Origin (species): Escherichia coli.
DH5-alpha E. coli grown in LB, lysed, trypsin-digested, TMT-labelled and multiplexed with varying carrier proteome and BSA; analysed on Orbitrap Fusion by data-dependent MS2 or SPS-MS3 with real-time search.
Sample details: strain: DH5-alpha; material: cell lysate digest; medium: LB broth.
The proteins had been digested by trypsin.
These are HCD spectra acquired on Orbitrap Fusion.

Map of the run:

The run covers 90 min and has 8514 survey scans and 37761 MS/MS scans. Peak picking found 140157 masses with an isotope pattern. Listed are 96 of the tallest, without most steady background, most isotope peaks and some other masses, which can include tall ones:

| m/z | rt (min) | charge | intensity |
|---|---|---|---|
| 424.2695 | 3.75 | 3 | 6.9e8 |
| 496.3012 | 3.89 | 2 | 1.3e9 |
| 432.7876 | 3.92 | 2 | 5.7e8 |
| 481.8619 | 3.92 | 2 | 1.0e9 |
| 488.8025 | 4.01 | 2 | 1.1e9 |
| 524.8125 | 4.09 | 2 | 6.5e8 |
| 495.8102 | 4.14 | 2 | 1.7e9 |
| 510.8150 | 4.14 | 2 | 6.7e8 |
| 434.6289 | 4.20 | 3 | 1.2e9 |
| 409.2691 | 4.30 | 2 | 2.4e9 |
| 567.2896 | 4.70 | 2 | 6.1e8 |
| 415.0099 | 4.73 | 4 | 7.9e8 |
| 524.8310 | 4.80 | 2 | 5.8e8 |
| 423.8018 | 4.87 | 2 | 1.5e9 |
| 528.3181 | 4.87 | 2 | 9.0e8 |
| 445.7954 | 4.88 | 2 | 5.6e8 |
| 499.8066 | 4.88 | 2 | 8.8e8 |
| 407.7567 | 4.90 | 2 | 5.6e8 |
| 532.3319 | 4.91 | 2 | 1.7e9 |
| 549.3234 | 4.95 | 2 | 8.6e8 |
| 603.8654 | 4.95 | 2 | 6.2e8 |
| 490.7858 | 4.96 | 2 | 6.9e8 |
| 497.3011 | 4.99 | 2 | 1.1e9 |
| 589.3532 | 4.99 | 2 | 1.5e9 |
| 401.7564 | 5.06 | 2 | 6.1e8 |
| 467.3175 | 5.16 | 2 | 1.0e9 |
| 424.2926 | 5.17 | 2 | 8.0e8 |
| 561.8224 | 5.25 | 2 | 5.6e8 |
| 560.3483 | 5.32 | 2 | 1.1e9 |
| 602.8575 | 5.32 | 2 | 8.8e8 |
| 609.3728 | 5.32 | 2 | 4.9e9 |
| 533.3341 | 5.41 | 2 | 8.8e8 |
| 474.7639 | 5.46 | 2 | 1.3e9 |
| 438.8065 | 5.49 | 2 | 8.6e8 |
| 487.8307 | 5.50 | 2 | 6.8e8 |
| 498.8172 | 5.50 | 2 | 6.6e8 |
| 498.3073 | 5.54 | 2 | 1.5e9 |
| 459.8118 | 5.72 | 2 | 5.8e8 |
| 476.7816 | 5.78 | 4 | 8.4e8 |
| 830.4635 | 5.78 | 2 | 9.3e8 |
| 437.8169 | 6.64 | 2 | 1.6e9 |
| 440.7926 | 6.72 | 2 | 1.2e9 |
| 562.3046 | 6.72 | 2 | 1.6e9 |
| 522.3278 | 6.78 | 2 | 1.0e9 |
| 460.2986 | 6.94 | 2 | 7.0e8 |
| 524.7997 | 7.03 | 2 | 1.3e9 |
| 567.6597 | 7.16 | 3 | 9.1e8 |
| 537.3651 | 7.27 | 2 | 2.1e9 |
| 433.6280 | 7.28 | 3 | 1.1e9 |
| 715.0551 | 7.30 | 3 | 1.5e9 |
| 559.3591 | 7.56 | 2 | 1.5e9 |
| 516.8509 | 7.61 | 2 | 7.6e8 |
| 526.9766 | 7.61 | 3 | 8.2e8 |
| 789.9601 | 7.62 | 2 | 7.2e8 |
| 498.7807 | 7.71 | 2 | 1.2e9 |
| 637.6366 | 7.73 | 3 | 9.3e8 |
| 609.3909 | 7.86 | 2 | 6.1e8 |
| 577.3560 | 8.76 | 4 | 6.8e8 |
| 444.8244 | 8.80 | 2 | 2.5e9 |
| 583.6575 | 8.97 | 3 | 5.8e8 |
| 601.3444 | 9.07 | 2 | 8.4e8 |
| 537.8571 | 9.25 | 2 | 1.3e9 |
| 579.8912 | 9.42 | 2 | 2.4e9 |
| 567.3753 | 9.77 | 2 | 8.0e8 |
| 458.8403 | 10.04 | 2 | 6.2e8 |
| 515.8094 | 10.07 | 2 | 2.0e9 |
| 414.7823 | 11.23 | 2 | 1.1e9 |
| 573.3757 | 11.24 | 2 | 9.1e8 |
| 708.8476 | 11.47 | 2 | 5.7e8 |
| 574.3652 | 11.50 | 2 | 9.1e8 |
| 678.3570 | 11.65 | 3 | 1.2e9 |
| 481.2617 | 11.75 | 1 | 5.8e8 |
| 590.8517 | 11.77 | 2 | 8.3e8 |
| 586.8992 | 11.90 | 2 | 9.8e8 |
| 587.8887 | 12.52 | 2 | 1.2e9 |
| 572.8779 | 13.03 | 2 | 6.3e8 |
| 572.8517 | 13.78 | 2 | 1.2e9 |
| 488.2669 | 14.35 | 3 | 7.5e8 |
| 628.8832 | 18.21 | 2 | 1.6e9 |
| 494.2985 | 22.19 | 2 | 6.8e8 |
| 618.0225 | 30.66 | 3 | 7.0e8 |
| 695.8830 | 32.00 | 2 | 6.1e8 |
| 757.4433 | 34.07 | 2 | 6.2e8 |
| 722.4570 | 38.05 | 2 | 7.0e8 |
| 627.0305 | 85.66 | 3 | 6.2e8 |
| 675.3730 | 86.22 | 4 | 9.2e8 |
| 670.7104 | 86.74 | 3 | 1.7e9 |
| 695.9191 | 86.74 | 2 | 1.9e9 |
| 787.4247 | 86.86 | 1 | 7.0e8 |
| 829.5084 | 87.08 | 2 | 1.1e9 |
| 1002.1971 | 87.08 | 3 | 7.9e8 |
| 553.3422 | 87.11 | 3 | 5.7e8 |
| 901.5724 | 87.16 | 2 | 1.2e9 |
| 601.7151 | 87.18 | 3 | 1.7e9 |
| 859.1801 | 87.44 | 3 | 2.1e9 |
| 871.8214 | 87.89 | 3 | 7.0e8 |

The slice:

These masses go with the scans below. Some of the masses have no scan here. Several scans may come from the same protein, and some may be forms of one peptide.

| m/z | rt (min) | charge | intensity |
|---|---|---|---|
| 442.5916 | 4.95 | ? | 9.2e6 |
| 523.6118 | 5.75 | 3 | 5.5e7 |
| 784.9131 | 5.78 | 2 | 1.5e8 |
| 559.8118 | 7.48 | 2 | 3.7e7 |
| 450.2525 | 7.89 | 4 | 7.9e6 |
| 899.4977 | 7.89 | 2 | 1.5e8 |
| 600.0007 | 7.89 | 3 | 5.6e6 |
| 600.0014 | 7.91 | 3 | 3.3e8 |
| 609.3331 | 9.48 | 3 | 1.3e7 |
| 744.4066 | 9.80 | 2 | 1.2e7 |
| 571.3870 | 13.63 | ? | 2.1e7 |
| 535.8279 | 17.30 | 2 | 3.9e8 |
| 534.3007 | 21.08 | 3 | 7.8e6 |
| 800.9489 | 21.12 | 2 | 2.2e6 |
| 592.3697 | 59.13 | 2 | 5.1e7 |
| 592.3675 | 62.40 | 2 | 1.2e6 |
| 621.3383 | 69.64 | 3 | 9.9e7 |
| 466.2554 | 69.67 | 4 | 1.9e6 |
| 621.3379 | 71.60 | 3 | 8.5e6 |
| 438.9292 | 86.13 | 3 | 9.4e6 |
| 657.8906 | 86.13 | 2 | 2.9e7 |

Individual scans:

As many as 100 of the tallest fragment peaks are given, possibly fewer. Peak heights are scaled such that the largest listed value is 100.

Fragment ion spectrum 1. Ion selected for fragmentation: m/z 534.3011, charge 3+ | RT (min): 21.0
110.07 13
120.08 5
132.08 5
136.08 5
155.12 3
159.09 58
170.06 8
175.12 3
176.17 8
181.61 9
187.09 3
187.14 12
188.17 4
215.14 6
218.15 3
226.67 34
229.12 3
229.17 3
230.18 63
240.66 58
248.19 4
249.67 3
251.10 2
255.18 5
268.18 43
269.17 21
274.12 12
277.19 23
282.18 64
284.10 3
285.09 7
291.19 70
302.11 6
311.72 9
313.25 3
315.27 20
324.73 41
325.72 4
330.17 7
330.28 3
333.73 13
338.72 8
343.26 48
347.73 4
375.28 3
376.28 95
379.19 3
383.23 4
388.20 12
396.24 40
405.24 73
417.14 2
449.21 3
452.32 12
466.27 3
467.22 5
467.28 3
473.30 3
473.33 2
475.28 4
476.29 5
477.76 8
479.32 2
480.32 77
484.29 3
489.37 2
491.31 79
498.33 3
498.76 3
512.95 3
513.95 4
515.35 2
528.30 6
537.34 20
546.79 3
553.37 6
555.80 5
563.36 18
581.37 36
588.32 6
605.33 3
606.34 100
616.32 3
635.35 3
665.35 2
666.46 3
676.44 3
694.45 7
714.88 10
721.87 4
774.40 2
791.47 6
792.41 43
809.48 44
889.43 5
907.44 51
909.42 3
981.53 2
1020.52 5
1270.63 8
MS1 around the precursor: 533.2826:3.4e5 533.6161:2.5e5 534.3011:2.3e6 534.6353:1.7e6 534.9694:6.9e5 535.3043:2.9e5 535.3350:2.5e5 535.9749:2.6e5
Peptide matches: {"(tmt)-IHTLDWDDK(tmt)": 0.99}
Protein: Glycerol kinase (glpK, P0A6F4)
Ions assigned:
- H immonium, 110.07
- W immonium, 159.09
- int. TL-CO, 187.14
- int. TL, 215.14
- int. LD, 229.12
- b(2)²⁺, 240.66
- b(3)-H2O²⁺, 282.18
- b(3)²⁺, 291.19
- a(1), 315.27
- b(4)-H2O²⁺, 338.72
- b(1), 343.26
- b(4)²⁺, 347.73
- y(1), 376.28
- y(4)-NH3²⁺, 388.20
- b(5)-H2O²⁺, 396.24
- b(5)²⁺, 405.24
- a(2), 452.32
- y(2)-H2O, 473.30
- b(2), 480.32
- y(2), 491.31
- precursor-H2O³⁺, 528.30
- b(7)-H2O²⁺, 546.79
- a(3), 553.37
- b(7)²⁺, 555.80
- b(3)-H2O, 563.36
- b(3), 581.37
- y(3)-H2O, 588.32
- y(3), 606.34
- a(4), 666.46
- b(4)-H2O, 676.44
- b(4), 694.45
- y(4)-H2O, 774.40
- b(5)-H2O, 791.47
- y(4), 792.41
- b(5), 809.48
- y(5)-H2O, 889.43
- y(5), 907.44
- y(6), 1020.52

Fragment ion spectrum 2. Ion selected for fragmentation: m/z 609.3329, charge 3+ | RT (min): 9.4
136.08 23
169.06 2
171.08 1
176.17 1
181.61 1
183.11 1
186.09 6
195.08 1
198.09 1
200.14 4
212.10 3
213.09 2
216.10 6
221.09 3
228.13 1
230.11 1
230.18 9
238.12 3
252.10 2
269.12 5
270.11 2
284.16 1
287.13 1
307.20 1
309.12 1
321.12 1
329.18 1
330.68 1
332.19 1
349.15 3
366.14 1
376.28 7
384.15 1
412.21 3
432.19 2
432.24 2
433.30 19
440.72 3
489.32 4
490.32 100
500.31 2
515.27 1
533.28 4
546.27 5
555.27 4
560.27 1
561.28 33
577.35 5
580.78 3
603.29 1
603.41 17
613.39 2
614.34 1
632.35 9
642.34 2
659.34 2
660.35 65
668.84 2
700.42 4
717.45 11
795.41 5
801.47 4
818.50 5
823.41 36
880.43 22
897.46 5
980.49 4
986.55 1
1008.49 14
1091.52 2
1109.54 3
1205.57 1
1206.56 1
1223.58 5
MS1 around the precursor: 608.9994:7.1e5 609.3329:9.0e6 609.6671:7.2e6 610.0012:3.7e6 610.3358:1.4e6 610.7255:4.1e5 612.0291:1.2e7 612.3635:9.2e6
Peptide matches: {"(tmt)-S(fo)SEVYGQTNIGGK(tmt)": 0.45, "(tmt)-SS(fo)EVYGQTNIGGK(tmt)": 0.45}
Protein: Glycerol kinase (glpK, P0A6F4)
Ions assigned under the best match:
- Y immonium, 136.08
- int. GQ, 186.09
- int. TN-H2O, 198.09
- int. NI-CO, 200.14
- int. QT-H2O, 212.10
- int. TN, 216.10
- int. YG, 221.09
- int. NI, 228.13
- int. QT, 230.11
- int. GQT-H2O, 269.12
- int. GQT, 287.13
- int. TNI, 329.18
- int. YGQ, 349.15
- y(1), 376.28
- b(2), 432.24
- y(2), 433.30
- y(3), 490.32
- a(3), 533.28
- b(3), 561.28
- y(4), 603.41
- a(4), 632.35
- b(4)-H2O, 642.34
- b(4), 660.35
- y(5)-NH3, 700.42
- y(5), 717.45
- a(5), 795.41
- y(6)-NH3, 801.47
- y(6), 818.50
- b(5), 823.41
- b(6), 880.43
- a(7), 980.49
- y(8)-NH3, 986.55
- b(7), 1008.49
- b(8)-H2O, 1091.52
- b(8), 1109.54
- b(9)-H2O, 1205.57
- b(9)-NH3, 1206.56
- b(9), 1223.58

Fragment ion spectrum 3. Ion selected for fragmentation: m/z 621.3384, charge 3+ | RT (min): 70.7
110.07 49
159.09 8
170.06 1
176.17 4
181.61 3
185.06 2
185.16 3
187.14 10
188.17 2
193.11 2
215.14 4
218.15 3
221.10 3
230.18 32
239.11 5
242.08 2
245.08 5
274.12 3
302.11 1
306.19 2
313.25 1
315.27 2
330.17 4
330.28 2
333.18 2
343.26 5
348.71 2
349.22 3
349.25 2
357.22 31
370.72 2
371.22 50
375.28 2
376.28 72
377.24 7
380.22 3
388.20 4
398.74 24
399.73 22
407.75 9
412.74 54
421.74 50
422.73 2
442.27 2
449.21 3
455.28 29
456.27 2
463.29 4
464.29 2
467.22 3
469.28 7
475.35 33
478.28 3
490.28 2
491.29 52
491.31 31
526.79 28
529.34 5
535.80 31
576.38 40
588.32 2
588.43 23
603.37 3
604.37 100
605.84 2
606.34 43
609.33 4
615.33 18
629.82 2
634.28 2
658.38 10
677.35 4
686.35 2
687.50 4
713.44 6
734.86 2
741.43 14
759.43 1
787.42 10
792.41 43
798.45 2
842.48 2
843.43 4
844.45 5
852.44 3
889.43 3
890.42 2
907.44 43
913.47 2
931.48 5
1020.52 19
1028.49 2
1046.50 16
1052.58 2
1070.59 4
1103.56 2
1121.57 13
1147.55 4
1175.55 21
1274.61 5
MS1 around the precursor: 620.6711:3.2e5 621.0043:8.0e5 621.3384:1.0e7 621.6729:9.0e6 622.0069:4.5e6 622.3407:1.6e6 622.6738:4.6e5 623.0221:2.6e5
Compared with scan 1, the neutral mass is about 261.11 Da heavier. Shared peaks include that scan's y(1), y(2), y(3), y(4), y(5) and y(6). Moved by the same mass, divided by the ion's charge: that scan's b(1) to 604.37 (b(3) here), b(2) to 741.43 (b(4) here), b(2)²⁺ to 371.22 (b(4)²⁺ here), b(3) to 842.48 (b(5) here), b(3)²⁺ to 421.74 (b(5)²⁺ here).
Peptide matches: {"(tmt)-FNIHTLDWDDK(tmt)": 0.99}
Protein: Glycerol kinase (glpK, P0A6F4)
Ions assigned:
- H immonium, 110.07
- W immonium, 159.09
- int. TL-CO, 187.14
- int. TL, 215.14
- int. HT-H2O, 221.10
- int. HT, 239.11
- int. DW-CO, 274.12
- int. DW, 302.11
- int. TLD, 330.17
- a(1), 349.25
- b(4)²⁺, 371.22
- y(1), 376.28
- b(1), 377.24
- y(4)-NH3²⁺, 388.20
- b(5)-H2O²⁺, 412.74
- b(5)²⁺, 421.74
- a(2), 463.29
- int. HTLD, 467.22
- b(6)-H2O²⁺, 469.28
- b(6)²⁺, 478.28
- b(2), 491.29
- y(2), 491.31
- b(7)-H2O²⁺, 526.79
- b(7)²⁺, 535.80
- a(3), 576.38
- y(3)-H2O, 588.32
- b(3), 604.37
- y(3), 606.34
- precursor-H2O³⁺, 615.33
- y(8)²⁺, 629.82
- b(9)-H2O²⁺, 677.35
- b(9)²⁺, 686.35
- a(4), 713.44
- b(10)-H2O²⁺, 734.86
- b(4), 741.43
- y(4), 792.41
- b(5), 842.48
- y(5)-H2O, 889.43
- y(5)-NH3, 890.42
- y(5), 907.44
- y(6), 1020.52
- b(7)-H2O, 1052.58
- b(7), 1070.59
- y(7)-H2O, 1103.56
- y(7), 1121.57

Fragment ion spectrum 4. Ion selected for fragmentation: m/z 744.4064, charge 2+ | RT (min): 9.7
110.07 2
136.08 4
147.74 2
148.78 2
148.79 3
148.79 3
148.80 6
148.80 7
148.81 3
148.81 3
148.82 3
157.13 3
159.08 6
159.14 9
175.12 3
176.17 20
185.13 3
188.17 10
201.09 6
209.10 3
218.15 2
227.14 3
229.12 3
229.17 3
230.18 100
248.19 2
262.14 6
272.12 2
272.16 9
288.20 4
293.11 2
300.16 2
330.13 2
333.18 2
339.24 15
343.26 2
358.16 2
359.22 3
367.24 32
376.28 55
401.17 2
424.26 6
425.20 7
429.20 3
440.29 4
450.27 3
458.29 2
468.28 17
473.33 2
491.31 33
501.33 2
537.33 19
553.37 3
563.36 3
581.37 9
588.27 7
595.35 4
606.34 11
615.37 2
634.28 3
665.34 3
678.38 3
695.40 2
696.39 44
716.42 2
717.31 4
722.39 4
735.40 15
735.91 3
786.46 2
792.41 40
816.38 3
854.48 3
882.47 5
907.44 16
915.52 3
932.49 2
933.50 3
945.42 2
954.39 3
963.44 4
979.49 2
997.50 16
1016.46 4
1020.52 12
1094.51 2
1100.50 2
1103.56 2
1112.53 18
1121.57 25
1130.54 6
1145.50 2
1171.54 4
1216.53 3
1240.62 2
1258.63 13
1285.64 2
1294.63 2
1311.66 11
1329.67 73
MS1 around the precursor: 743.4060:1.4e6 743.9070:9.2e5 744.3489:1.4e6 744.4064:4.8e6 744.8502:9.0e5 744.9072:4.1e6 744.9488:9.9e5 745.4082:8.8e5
Against scan 1, the neutral mass is about 113.08 Da lighter. The peaks in common include scan 1's y(1), y(2), y(3), y(4), y(5) and y(6). Shifted by that mass: scan 1's b(2) to 367.24 (b(1) here), b(3) to 468.28 (b(2) here), b(4) to 581.37 (b(3) here), b(5) to 696.39 (b(4) here).
Peptide matches: {"(tmt)-HTLDWDDK(tmt)": 0.99}
Protein: Glycerol kinase (glpK, P0A6F4)
Ions assigned:
- H immonium, 110.07
- int. LD, 229.12
- a(1), 339.24
- b(1), 367.24
- y(1), 376.28
- a(2), 440.29
- b(2)-H2O, 450.27
- b(2), 468.28
- y(2), 491.31
- a(3), 553.37
- b(3)-H2O, 563.36
- b(3), 581.37
- y(3), 606.34
- b(4)-H2O, 678.38
- b(4), 696.39
- precursor-H2O²⁺, 735.40
- y(4), 792.41
- a(5), 854.48
- b(5), 882.47
- y(5), 907.44
- b(6)-H2O, 979.49
- b(6), 997.50
- y(6), 1020.52
- b(7)-H2O, 1094.51
- y(7)-H2O, 1103.56
- b(7), 1112.53
- y(7), 1121.57

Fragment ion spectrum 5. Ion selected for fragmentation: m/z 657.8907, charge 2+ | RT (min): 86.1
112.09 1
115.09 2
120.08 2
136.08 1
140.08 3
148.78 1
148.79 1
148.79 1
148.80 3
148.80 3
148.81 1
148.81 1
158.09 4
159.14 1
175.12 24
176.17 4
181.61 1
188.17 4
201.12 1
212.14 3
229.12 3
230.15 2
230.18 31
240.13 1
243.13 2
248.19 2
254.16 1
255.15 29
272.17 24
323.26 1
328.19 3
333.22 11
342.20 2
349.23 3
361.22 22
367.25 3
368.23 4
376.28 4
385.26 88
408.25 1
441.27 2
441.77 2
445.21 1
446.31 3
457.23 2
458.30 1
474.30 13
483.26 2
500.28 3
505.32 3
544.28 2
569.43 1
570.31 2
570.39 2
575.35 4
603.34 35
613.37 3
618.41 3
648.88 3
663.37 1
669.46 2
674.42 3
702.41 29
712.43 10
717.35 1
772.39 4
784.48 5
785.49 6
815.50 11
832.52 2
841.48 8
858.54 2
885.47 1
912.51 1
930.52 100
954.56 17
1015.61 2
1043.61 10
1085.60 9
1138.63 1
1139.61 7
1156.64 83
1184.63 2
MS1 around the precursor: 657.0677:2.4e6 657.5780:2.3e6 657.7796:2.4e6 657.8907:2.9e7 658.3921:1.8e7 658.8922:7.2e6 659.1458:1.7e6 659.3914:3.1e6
Peptide matches: {"(tmt)-MLEVLDIPR": 0.99}
Protein: Glycerol kinase (glpK, P0A6F4)
Ions assigned:
- R-NH3 immonium, 112.09
- y(1)-NH3, 158.09
- y(1), 175.12
- int. EV-CO, 201.12
- int. EV, 229.12
- int. LE, 243.13
- y(2)-H2O, 254.16
- y(2)-NH3, 255.15
- y(2), 272.17
- int. VLD, 328.19
- int. LEV, 342.20
- y(3)-H2O, 367.25
- y(3)-NH3, 368.23
- y(3), 385.26
- int. VLDI, 441.27
- int. EVLD, 457.23
- y(4)-NH3, 483.26
- y(4), 500.28
- a(3), 575.35
- b(3), 603.34
- y(5), 613.37
- precursor-H2O²⁺, 648.88
- b(4), 702.41
- y(6), 712.43
- b(5), 815.50
- y(7), 841.48
- b(6)-H2O, 912.51
- b(6), 930.52
- y(8), 954.56
- a(7), 1015.61
- b(7), 1043.61

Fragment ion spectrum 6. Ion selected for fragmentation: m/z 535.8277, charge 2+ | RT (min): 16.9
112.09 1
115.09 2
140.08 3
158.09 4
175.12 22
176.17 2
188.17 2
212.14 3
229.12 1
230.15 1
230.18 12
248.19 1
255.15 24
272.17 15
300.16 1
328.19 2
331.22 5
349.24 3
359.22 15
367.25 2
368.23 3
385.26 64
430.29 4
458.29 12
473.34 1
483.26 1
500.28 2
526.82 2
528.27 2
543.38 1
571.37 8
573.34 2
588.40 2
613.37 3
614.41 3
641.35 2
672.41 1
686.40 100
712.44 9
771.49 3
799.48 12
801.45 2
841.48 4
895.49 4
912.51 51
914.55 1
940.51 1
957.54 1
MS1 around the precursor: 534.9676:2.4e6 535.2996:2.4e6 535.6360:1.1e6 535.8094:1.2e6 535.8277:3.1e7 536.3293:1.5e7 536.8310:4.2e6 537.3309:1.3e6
Against scan 5, the neutral mass is about 244.13 Da lighter. Shared peaks include that scan's y(1), y(2), y(3), y(4), y(5) and y(6). Moved by the same mass: scan 5's b(3) to 359.22 (b(1) here), b(4) to 458.29 (b(2) here), b(5) to 571.37 (b(3) here), b(6) to 686.40 (b(4) here), b(7) to 799.48 (b(5) here).
Peptide matches: {"(tmt)-EVLDIPR": 0.99}
Protein: Glycerol kinase (glpK, P0A6F4)
Ions assigned:
- R-NH3 immonium, 112.09
- y(1)-NH3, 158.09
- y(1), 175.12
- int. LD, 229.12
- y(2)-NH3, 255.15
- y(2), 272.17
- int. VLD, 328.19
- b(1), 359.22
- y(3)-H2O, 367.25
- y(3)-NH3, 368.23
- y(3), 385.26
- a(2), 430.29
- b(2), 458.29
- y(4)-NH3, 483.26
- y(4), 500.28
- precursor-H2O²⁺, 526.82
- a(3), 543.38
- b(3), 571.37
- y(5), 613.37
- b(4), 686.40
- y(6), 712.44
- b(5), 799.48

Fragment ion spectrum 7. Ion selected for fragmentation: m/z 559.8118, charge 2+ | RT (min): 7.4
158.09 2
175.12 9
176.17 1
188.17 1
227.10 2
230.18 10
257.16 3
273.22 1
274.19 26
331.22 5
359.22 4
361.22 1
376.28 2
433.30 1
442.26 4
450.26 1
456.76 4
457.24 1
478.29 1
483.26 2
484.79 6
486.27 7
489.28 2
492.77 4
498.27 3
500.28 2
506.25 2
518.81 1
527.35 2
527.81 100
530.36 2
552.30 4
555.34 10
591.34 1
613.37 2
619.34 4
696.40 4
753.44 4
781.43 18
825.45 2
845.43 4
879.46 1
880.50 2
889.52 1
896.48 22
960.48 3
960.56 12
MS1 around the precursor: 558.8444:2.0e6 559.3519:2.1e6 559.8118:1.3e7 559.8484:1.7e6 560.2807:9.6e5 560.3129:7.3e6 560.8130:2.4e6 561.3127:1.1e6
Peptide matches: {"(tmt)-EM(ox)LPEVR": 0.95}
Protein: Glycerol kinase (glpK, P0A6F4)
Ions assigned:
- y(1)-NH3, 158.09
- y(1), 175.12
- y(2)-NH3, 257.16
- y(2), 274.19
- a(1), 331.22
- b(1), 359.22
- y(4)-NH3, 483.26
- y(4), 500.28
- b(2), 506.25
- precursor-CH4SO²⁺, 527.81
- a(3), 591.34
- y(5), 613.37
- b(3), 619.34
- y(6)-CH4SO, 696.40
- b(5)-CH4SO, 781.43
- b(5), 845.43
- b(6)-CH4SO, 880.50

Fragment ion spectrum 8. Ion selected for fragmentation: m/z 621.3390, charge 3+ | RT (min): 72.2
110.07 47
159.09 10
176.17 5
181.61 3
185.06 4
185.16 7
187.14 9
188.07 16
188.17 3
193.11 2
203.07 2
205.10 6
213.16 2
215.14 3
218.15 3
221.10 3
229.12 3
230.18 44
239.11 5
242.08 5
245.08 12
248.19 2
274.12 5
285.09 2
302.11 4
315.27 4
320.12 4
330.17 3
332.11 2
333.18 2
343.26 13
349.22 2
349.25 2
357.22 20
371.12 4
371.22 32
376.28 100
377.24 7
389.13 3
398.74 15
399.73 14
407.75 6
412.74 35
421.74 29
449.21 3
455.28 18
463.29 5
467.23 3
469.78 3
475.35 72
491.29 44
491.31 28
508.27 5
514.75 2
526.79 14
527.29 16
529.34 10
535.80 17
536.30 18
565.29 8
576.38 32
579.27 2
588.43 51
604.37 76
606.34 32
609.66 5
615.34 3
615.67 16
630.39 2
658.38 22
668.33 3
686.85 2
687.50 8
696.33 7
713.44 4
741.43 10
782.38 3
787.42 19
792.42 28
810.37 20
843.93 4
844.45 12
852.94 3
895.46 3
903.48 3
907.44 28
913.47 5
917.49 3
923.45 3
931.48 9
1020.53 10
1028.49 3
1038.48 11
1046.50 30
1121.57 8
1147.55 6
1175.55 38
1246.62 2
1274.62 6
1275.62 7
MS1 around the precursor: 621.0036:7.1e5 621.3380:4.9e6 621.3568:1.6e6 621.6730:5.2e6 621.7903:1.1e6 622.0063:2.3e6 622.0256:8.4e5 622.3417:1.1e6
Same precursor as scan 3, but 2 min later. Recurring here: that scan's b(7)²⁺, y(1), y(2), y(3), y(4), y(5), y(6) and y(7).
Peptide matches: {"(tmt)-FNIHTLDWDDK(tmt)": 0.99}
Protein: Glycerol kinase (glpK, P0A6F4)
Ions assigned:
- H immonium, 110.07
- W immonium, 159.09
- int. TL-CO, 187.14
- int. TL, 215.14
- int. HT-H2O, 221.10
- int. LD, 229.12
- int. HT, 239.11
- int. DW-CO, 274.12
- int. DW, 302.11
- int. TLD, 330.17
- a(1), 349.25
- b(4)²⁺, 371.22
- y(1), 376.28
- b(1), 377.24
- b(5)-H2O²⁺, 412.74
- b(5)²⁺, 421.74
- a(2), 463.29
- int. HTLD, 467.23
- b(2), 491.29
- y(2), 491.31
- b(7)-H2O²⁺, 526.79
- b(7)-NH3²⁺, 527.29
- b(7)²⁺, 535.80
- b(7)²⁺ isotope, 536.30
- a(3), 576.38
- b(3), 604.37
- y(3), 606.34
- precursor-H2O³⁺, 615.34
- precursor-NH3³⁺, 615.67
- a(4), 713.44
- b(4), 741.43
- y(4), 792.42
- y(5), 907.44
- y(6), 1020.53
- y(7), 1121.57

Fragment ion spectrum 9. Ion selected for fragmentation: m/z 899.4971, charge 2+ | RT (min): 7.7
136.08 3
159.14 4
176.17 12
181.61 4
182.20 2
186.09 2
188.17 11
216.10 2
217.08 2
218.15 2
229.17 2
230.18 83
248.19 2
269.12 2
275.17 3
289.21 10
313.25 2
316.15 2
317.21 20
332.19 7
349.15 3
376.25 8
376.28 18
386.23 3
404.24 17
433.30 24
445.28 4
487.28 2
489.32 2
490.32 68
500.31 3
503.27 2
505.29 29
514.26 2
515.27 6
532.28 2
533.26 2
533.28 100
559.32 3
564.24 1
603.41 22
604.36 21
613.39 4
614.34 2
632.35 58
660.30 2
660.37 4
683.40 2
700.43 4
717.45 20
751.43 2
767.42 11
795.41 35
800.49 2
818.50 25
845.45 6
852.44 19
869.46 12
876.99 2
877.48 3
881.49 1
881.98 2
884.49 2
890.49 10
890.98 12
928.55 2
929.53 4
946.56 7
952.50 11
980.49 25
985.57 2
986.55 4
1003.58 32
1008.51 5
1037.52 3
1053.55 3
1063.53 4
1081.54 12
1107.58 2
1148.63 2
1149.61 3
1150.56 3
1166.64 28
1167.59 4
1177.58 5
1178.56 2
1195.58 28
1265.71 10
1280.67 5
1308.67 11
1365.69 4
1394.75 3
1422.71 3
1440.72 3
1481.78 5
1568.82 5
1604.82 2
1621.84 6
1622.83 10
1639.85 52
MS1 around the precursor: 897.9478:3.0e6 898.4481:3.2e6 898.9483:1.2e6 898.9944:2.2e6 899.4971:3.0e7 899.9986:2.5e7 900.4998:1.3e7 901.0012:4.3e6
Peptide matches: {"(tmt)-SSEVYGQTNIGGK(tmt)": 0.99}
Protein: Glycerol kinase (glpK, P0A6F4)
Ions assigned:
- Y immonium, 136.08
- int. GQ, 186.09
- int. TN, 216.10
- int. SE, 217.08
- a(1), 289.21
- int. SEV, 316.15
- b(1), 317.21
- int. YGQ, 349.15
- a(2), 376.25
- y(1), 376.28
- b(2)-H2O, 386.23
- b(2), 404.24
- y(2), 433.30
- y(3), 490.32
- a(3), 505.29
- b(3)-H2O, 515.27
- b(3), 533.28
- y(4), 603.41
- a(4), 604.36
- b(4)-H2O, 614.34
- b(4), 632.35
- y(5)-NH3, 700.43
- y(5), 717.45
- a(5), 767.42
- b(5), 795.41
- y(6)-H2O, 800.49
- y(6), 818.50
- b(6), 852.44
- precursor-H2O²⁺, 890.49
- precursor-NH3²⁺, 890.98
- y(7)-H2O, 928.55
- y(7)-NH3, 929.53
- y(7), 946.56
- a(7), 952.50
- b(7), 980.49
- y(8)-H2O, 985.57
- y(8)-NH3, 986.55
- y(8), 1003.58
- a(8), 1053.55
- b(8)-H2O, 1063.53
- b(8), 1081.54
- y(9)-H2O, 1148.63
- y(9)-NH3, 1149.61
- y(9), 1166.64
- a(9), 1167.59
- b(9)-H2O, 1177.58
- b(9)-NH3, 1178.56
- b(9), 1195.58
- y(10), 1265.71
- a(10), 1280.67
- b(10), 1308.67
- b(11), 1365.69
- y(11), 1394.75
- b(12), 1422.71
- y(12), 1481.78

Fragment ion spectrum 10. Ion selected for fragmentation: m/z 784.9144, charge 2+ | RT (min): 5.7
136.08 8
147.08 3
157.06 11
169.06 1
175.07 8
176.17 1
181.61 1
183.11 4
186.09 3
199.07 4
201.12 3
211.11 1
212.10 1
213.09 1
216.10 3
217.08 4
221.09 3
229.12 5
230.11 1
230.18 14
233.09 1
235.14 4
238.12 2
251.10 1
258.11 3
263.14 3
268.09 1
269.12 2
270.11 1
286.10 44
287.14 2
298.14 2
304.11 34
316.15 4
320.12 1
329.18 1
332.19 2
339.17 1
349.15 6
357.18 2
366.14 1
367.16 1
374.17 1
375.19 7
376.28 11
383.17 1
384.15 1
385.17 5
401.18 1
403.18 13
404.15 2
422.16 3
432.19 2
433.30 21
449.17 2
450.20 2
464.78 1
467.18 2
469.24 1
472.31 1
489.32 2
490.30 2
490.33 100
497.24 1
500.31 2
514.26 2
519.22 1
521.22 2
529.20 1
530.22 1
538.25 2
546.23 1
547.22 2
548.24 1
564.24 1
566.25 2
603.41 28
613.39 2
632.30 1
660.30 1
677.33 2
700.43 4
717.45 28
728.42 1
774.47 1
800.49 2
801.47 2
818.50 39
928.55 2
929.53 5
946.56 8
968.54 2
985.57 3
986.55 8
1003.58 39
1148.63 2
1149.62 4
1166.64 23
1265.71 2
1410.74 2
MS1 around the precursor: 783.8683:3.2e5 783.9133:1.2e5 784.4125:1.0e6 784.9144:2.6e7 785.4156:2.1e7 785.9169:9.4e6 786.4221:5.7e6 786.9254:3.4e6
Relative to scan 9, the neutral mass is about 229.17 Da lighter. Recurring here: that scan's y(3), y(4), y(5), y(6), y(7), y(8), y(9) and y(10). Moved by the same mass: that scan's b(2) to 175.07, b(3) to 304.11, b(4) to 403.18, b(5) to 566.25.
Peptide matches: {"SSEVYGQTNIGGK(tmt)": 0.99}
Protein: Glycerol kinase (glpK, P0A6F4)
Ions assigned:
- Y immonium, 136.08
- a(2), 147.08
- b(2)-H2O, 157.06
- b(2), 175.07
- int. GQ, 186.09
- int. SE-H2O, 199.07
- int. EV-CO, 201.12
- int. EV-H2O, 211.11
- int. QT-H2O, 212.10
- int. TN, 216.10
- int. SE, 217.08
- int. YG, 221.09
- int. EV, 229.12
- int. QT, 230.11
- int. VY-CO, 235.14
- int. VY, 263.14
- int. GQT-H2O, 269.12
- b(3)-H2O, 286.10
- int. GQT, 287.14
- int. SEV-H2O, 298.14
- b(3), 304.11
- int. SEV, 316.15
- int. TNI, 329.18
- int. YGQ, 349.15
- a(4), 375.19
- y(1), 376.28
- b(4)-H2O, 385.17
- int. GQTN, 401.18
- b(4), 403.18
- y(2), 433.30
- int. YGQT, 450.20
- y(7)-H2O²⁺, 464.78
- y(3), 490.33
- a(5), 538.25
- b(5)-H2O, 548.24
- b(5), 566.25
- y(4), 603.41
- y(5)-NH3, 700.43
- y(5), 717.45
- y(6)-H2O, 800.49
- y(6)-NH3, 801.47
- y(6), 818.50
- y(7)-H2O, 928.55
- y(7)-NH3, 929.53
- y(7), 946.56
- y(8)-H2O, 985.57
- y(8)-NH3, 986.55
- y(8), 1003.58
- y(9)-H2O, 1148.63
- y(9)-NH3, 1149.62
- y(9), 1166.64
- y(10), 1265.71

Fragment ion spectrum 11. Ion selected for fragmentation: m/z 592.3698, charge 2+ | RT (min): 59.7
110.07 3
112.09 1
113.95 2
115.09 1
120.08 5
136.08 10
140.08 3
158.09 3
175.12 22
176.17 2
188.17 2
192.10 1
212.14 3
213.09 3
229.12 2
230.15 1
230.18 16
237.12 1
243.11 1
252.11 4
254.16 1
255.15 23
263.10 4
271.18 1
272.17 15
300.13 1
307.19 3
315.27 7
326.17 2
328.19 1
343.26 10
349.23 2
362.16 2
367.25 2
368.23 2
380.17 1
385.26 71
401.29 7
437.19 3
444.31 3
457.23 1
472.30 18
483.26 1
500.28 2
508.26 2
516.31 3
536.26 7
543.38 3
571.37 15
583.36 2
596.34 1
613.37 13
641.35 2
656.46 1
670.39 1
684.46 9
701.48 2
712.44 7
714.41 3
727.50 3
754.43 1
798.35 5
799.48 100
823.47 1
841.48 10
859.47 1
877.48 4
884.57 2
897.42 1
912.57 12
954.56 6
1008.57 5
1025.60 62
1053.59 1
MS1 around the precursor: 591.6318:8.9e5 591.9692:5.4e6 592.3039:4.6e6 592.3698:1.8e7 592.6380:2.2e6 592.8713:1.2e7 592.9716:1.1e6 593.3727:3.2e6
Compared with scan 6, the neutral mass is about 113.08 Da heavier. Shared peaks include that scan's y(1), y(2), y(3), y(4), y(5) and y(6). Shifted by that mass: that scan's b(2) to 571.37 (b(3) here), b(3) to 684.46 (b(4) here), b(4) to 799.48 (b(5) here), b(5) to 912.57 (b(6) here).
Peptide matches: {"(tmt)-LEVLDIPR": 0.99}
Protein: Glycerol kinase (glpK, P0A6F4)
Ions assigned:
- R-NH3 immonium, 112.09
- y(1)-NH3, 158.09
- y(1), 175.12
- int. EV, 229.12
- y(2)-H2O, 254.16
- y(2)-NH3, 255.15
- y(2), 272.17
- y(5)²⁺, 307.19
- int. DIP, 326.17
- int. VLD, 328.19
- y(3)-H2O, 367.25
- y(3)-NH3, 368.23
- y(3), 385.26
- int. EVLD, 457.23
- y(4)-NH3, 483.26
- y(4), 500.28
- b(3), 571.37
- precursor-H2O²⁺, 583.36
- y(5)-NH3, 596.34
- y(5), 613.37
- b(4), 684.46
- y(6), 712.44
- b(5), 799.48
- y(7)-H2O, 823.47
- y(7), 841.48
- a(6), 884.57
- b(6), 912.57

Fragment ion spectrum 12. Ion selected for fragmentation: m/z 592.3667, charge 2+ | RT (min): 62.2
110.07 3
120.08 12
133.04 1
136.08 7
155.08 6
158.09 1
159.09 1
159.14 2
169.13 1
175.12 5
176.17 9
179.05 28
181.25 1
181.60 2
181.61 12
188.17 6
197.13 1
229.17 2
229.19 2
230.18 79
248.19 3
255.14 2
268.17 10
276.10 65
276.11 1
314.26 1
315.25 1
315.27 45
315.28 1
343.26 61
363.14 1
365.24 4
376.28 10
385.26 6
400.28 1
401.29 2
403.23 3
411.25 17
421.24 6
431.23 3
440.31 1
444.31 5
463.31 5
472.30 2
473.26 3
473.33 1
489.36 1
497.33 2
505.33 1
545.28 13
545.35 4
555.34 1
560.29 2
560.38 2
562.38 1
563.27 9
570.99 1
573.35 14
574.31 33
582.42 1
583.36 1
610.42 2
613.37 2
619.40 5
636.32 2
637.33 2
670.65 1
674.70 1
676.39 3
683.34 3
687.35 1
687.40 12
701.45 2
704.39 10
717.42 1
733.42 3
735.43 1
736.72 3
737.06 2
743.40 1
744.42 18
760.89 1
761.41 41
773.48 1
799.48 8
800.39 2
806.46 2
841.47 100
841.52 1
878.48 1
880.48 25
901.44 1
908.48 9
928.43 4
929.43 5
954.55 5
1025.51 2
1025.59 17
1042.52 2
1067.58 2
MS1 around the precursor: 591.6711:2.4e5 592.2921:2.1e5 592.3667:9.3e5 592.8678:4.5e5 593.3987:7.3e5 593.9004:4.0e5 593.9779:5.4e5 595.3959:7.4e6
Same precursor as scan 11, but 3 min later. The peaks in common include scan 11's b(5), y(1), y(3), y(5) and y(7).
Peptide matches: {"(tmt)-LEVLDIPR": 0.80, "anything else": 0.20}
Protein: Glycerol kinase (glpK, P0A6F4), if the peptide is right
Ions assigned:
- y(1)-NH3, 158.09
- y(1), 175.12
- y(2)-NH3, 255.14
- a(1), 315.27
- b(1), 343.26
- y(3), 385.26
- y(7)²⁺, 421.24
- a(2), 444.31
- b(2), 472.30
- precursor-H2O²⁺, 583.36
- y(5), 613.37
- b(5), 799.48
- y(7), 841.47

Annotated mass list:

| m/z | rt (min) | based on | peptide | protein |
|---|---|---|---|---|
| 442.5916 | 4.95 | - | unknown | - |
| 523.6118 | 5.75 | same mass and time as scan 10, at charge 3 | SSEVYGQTNIGGK(tmt) | glpK |
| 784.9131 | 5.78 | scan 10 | SSEVYGQTNIGGK(tmt) | glpK |
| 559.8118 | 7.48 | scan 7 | (tmt)-EM(ox)LPEVR | glpK |
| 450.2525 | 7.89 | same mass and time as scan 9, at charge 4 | (tmt)-SSEVYGQTNIGGK(tmt) | glpK |
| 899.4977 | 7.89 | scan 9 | (tmt)-SSEVYGQTNIGGK(tmt) | glpK |
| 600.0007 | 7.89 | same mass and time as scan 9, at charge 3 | (tmt)-SSEVYGQTNIGGK(tmt) | glpK |
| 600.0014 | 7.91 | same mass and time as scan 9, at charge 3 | (tmt)-SSEVYGQTNIGGK(tmt) | glpK |
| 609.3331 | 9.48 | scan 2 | (tmt)-S(fo)SEVYGQTNIGGK(tmt) (site uncertain) | glpK |
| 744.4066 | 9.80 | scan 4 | (tmt)-HTLDWDDK(tmt) | glpK |
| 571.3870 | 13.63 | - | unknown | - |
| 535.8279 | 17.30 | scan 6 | (tmt)-EVLDIPR | glpK |
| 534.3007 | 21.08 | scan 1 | (tmt)-IHTLDWDDK(tmt) | glpK |
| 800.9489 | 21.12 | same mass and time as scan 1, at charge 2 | (tmt)-IHTLDWDDK(tmt) | glpK |
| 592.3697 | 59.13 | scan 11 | (tmt)-LEVLDIPR | glpK |
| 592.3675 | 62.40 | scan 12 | (tmt)-LEVLDIPR (uncertain) | glpK, if the peptide is right |
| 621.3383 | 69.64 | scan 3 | (tmt)-FNIHTLDWDDK(tmt) | glpK |
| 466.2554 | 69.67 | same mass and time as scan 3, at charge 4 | (tmt)-FNIHTLDWDDK(tmt) | glpK |
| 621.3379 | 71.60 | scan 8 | (tmt)-FNIHTLDWDDK(tmt) | glpK |
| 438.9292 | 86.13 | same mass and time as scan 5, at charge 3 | (tmt)-MLEVLDIPR | glpK |
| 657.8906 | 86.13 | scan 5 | (tmt)-MLEVLDIPR | glpK |

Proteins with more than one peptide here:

- Scans 1, 2, 3, 4, 5, 6, 7, 8, 9, 10 and 11: 8 peptides of Glycerol kinase (glpK, P0A6F4). These scans cover residues 193-219 and 221-233 of its 502 residues. Scan 12 may belong here too.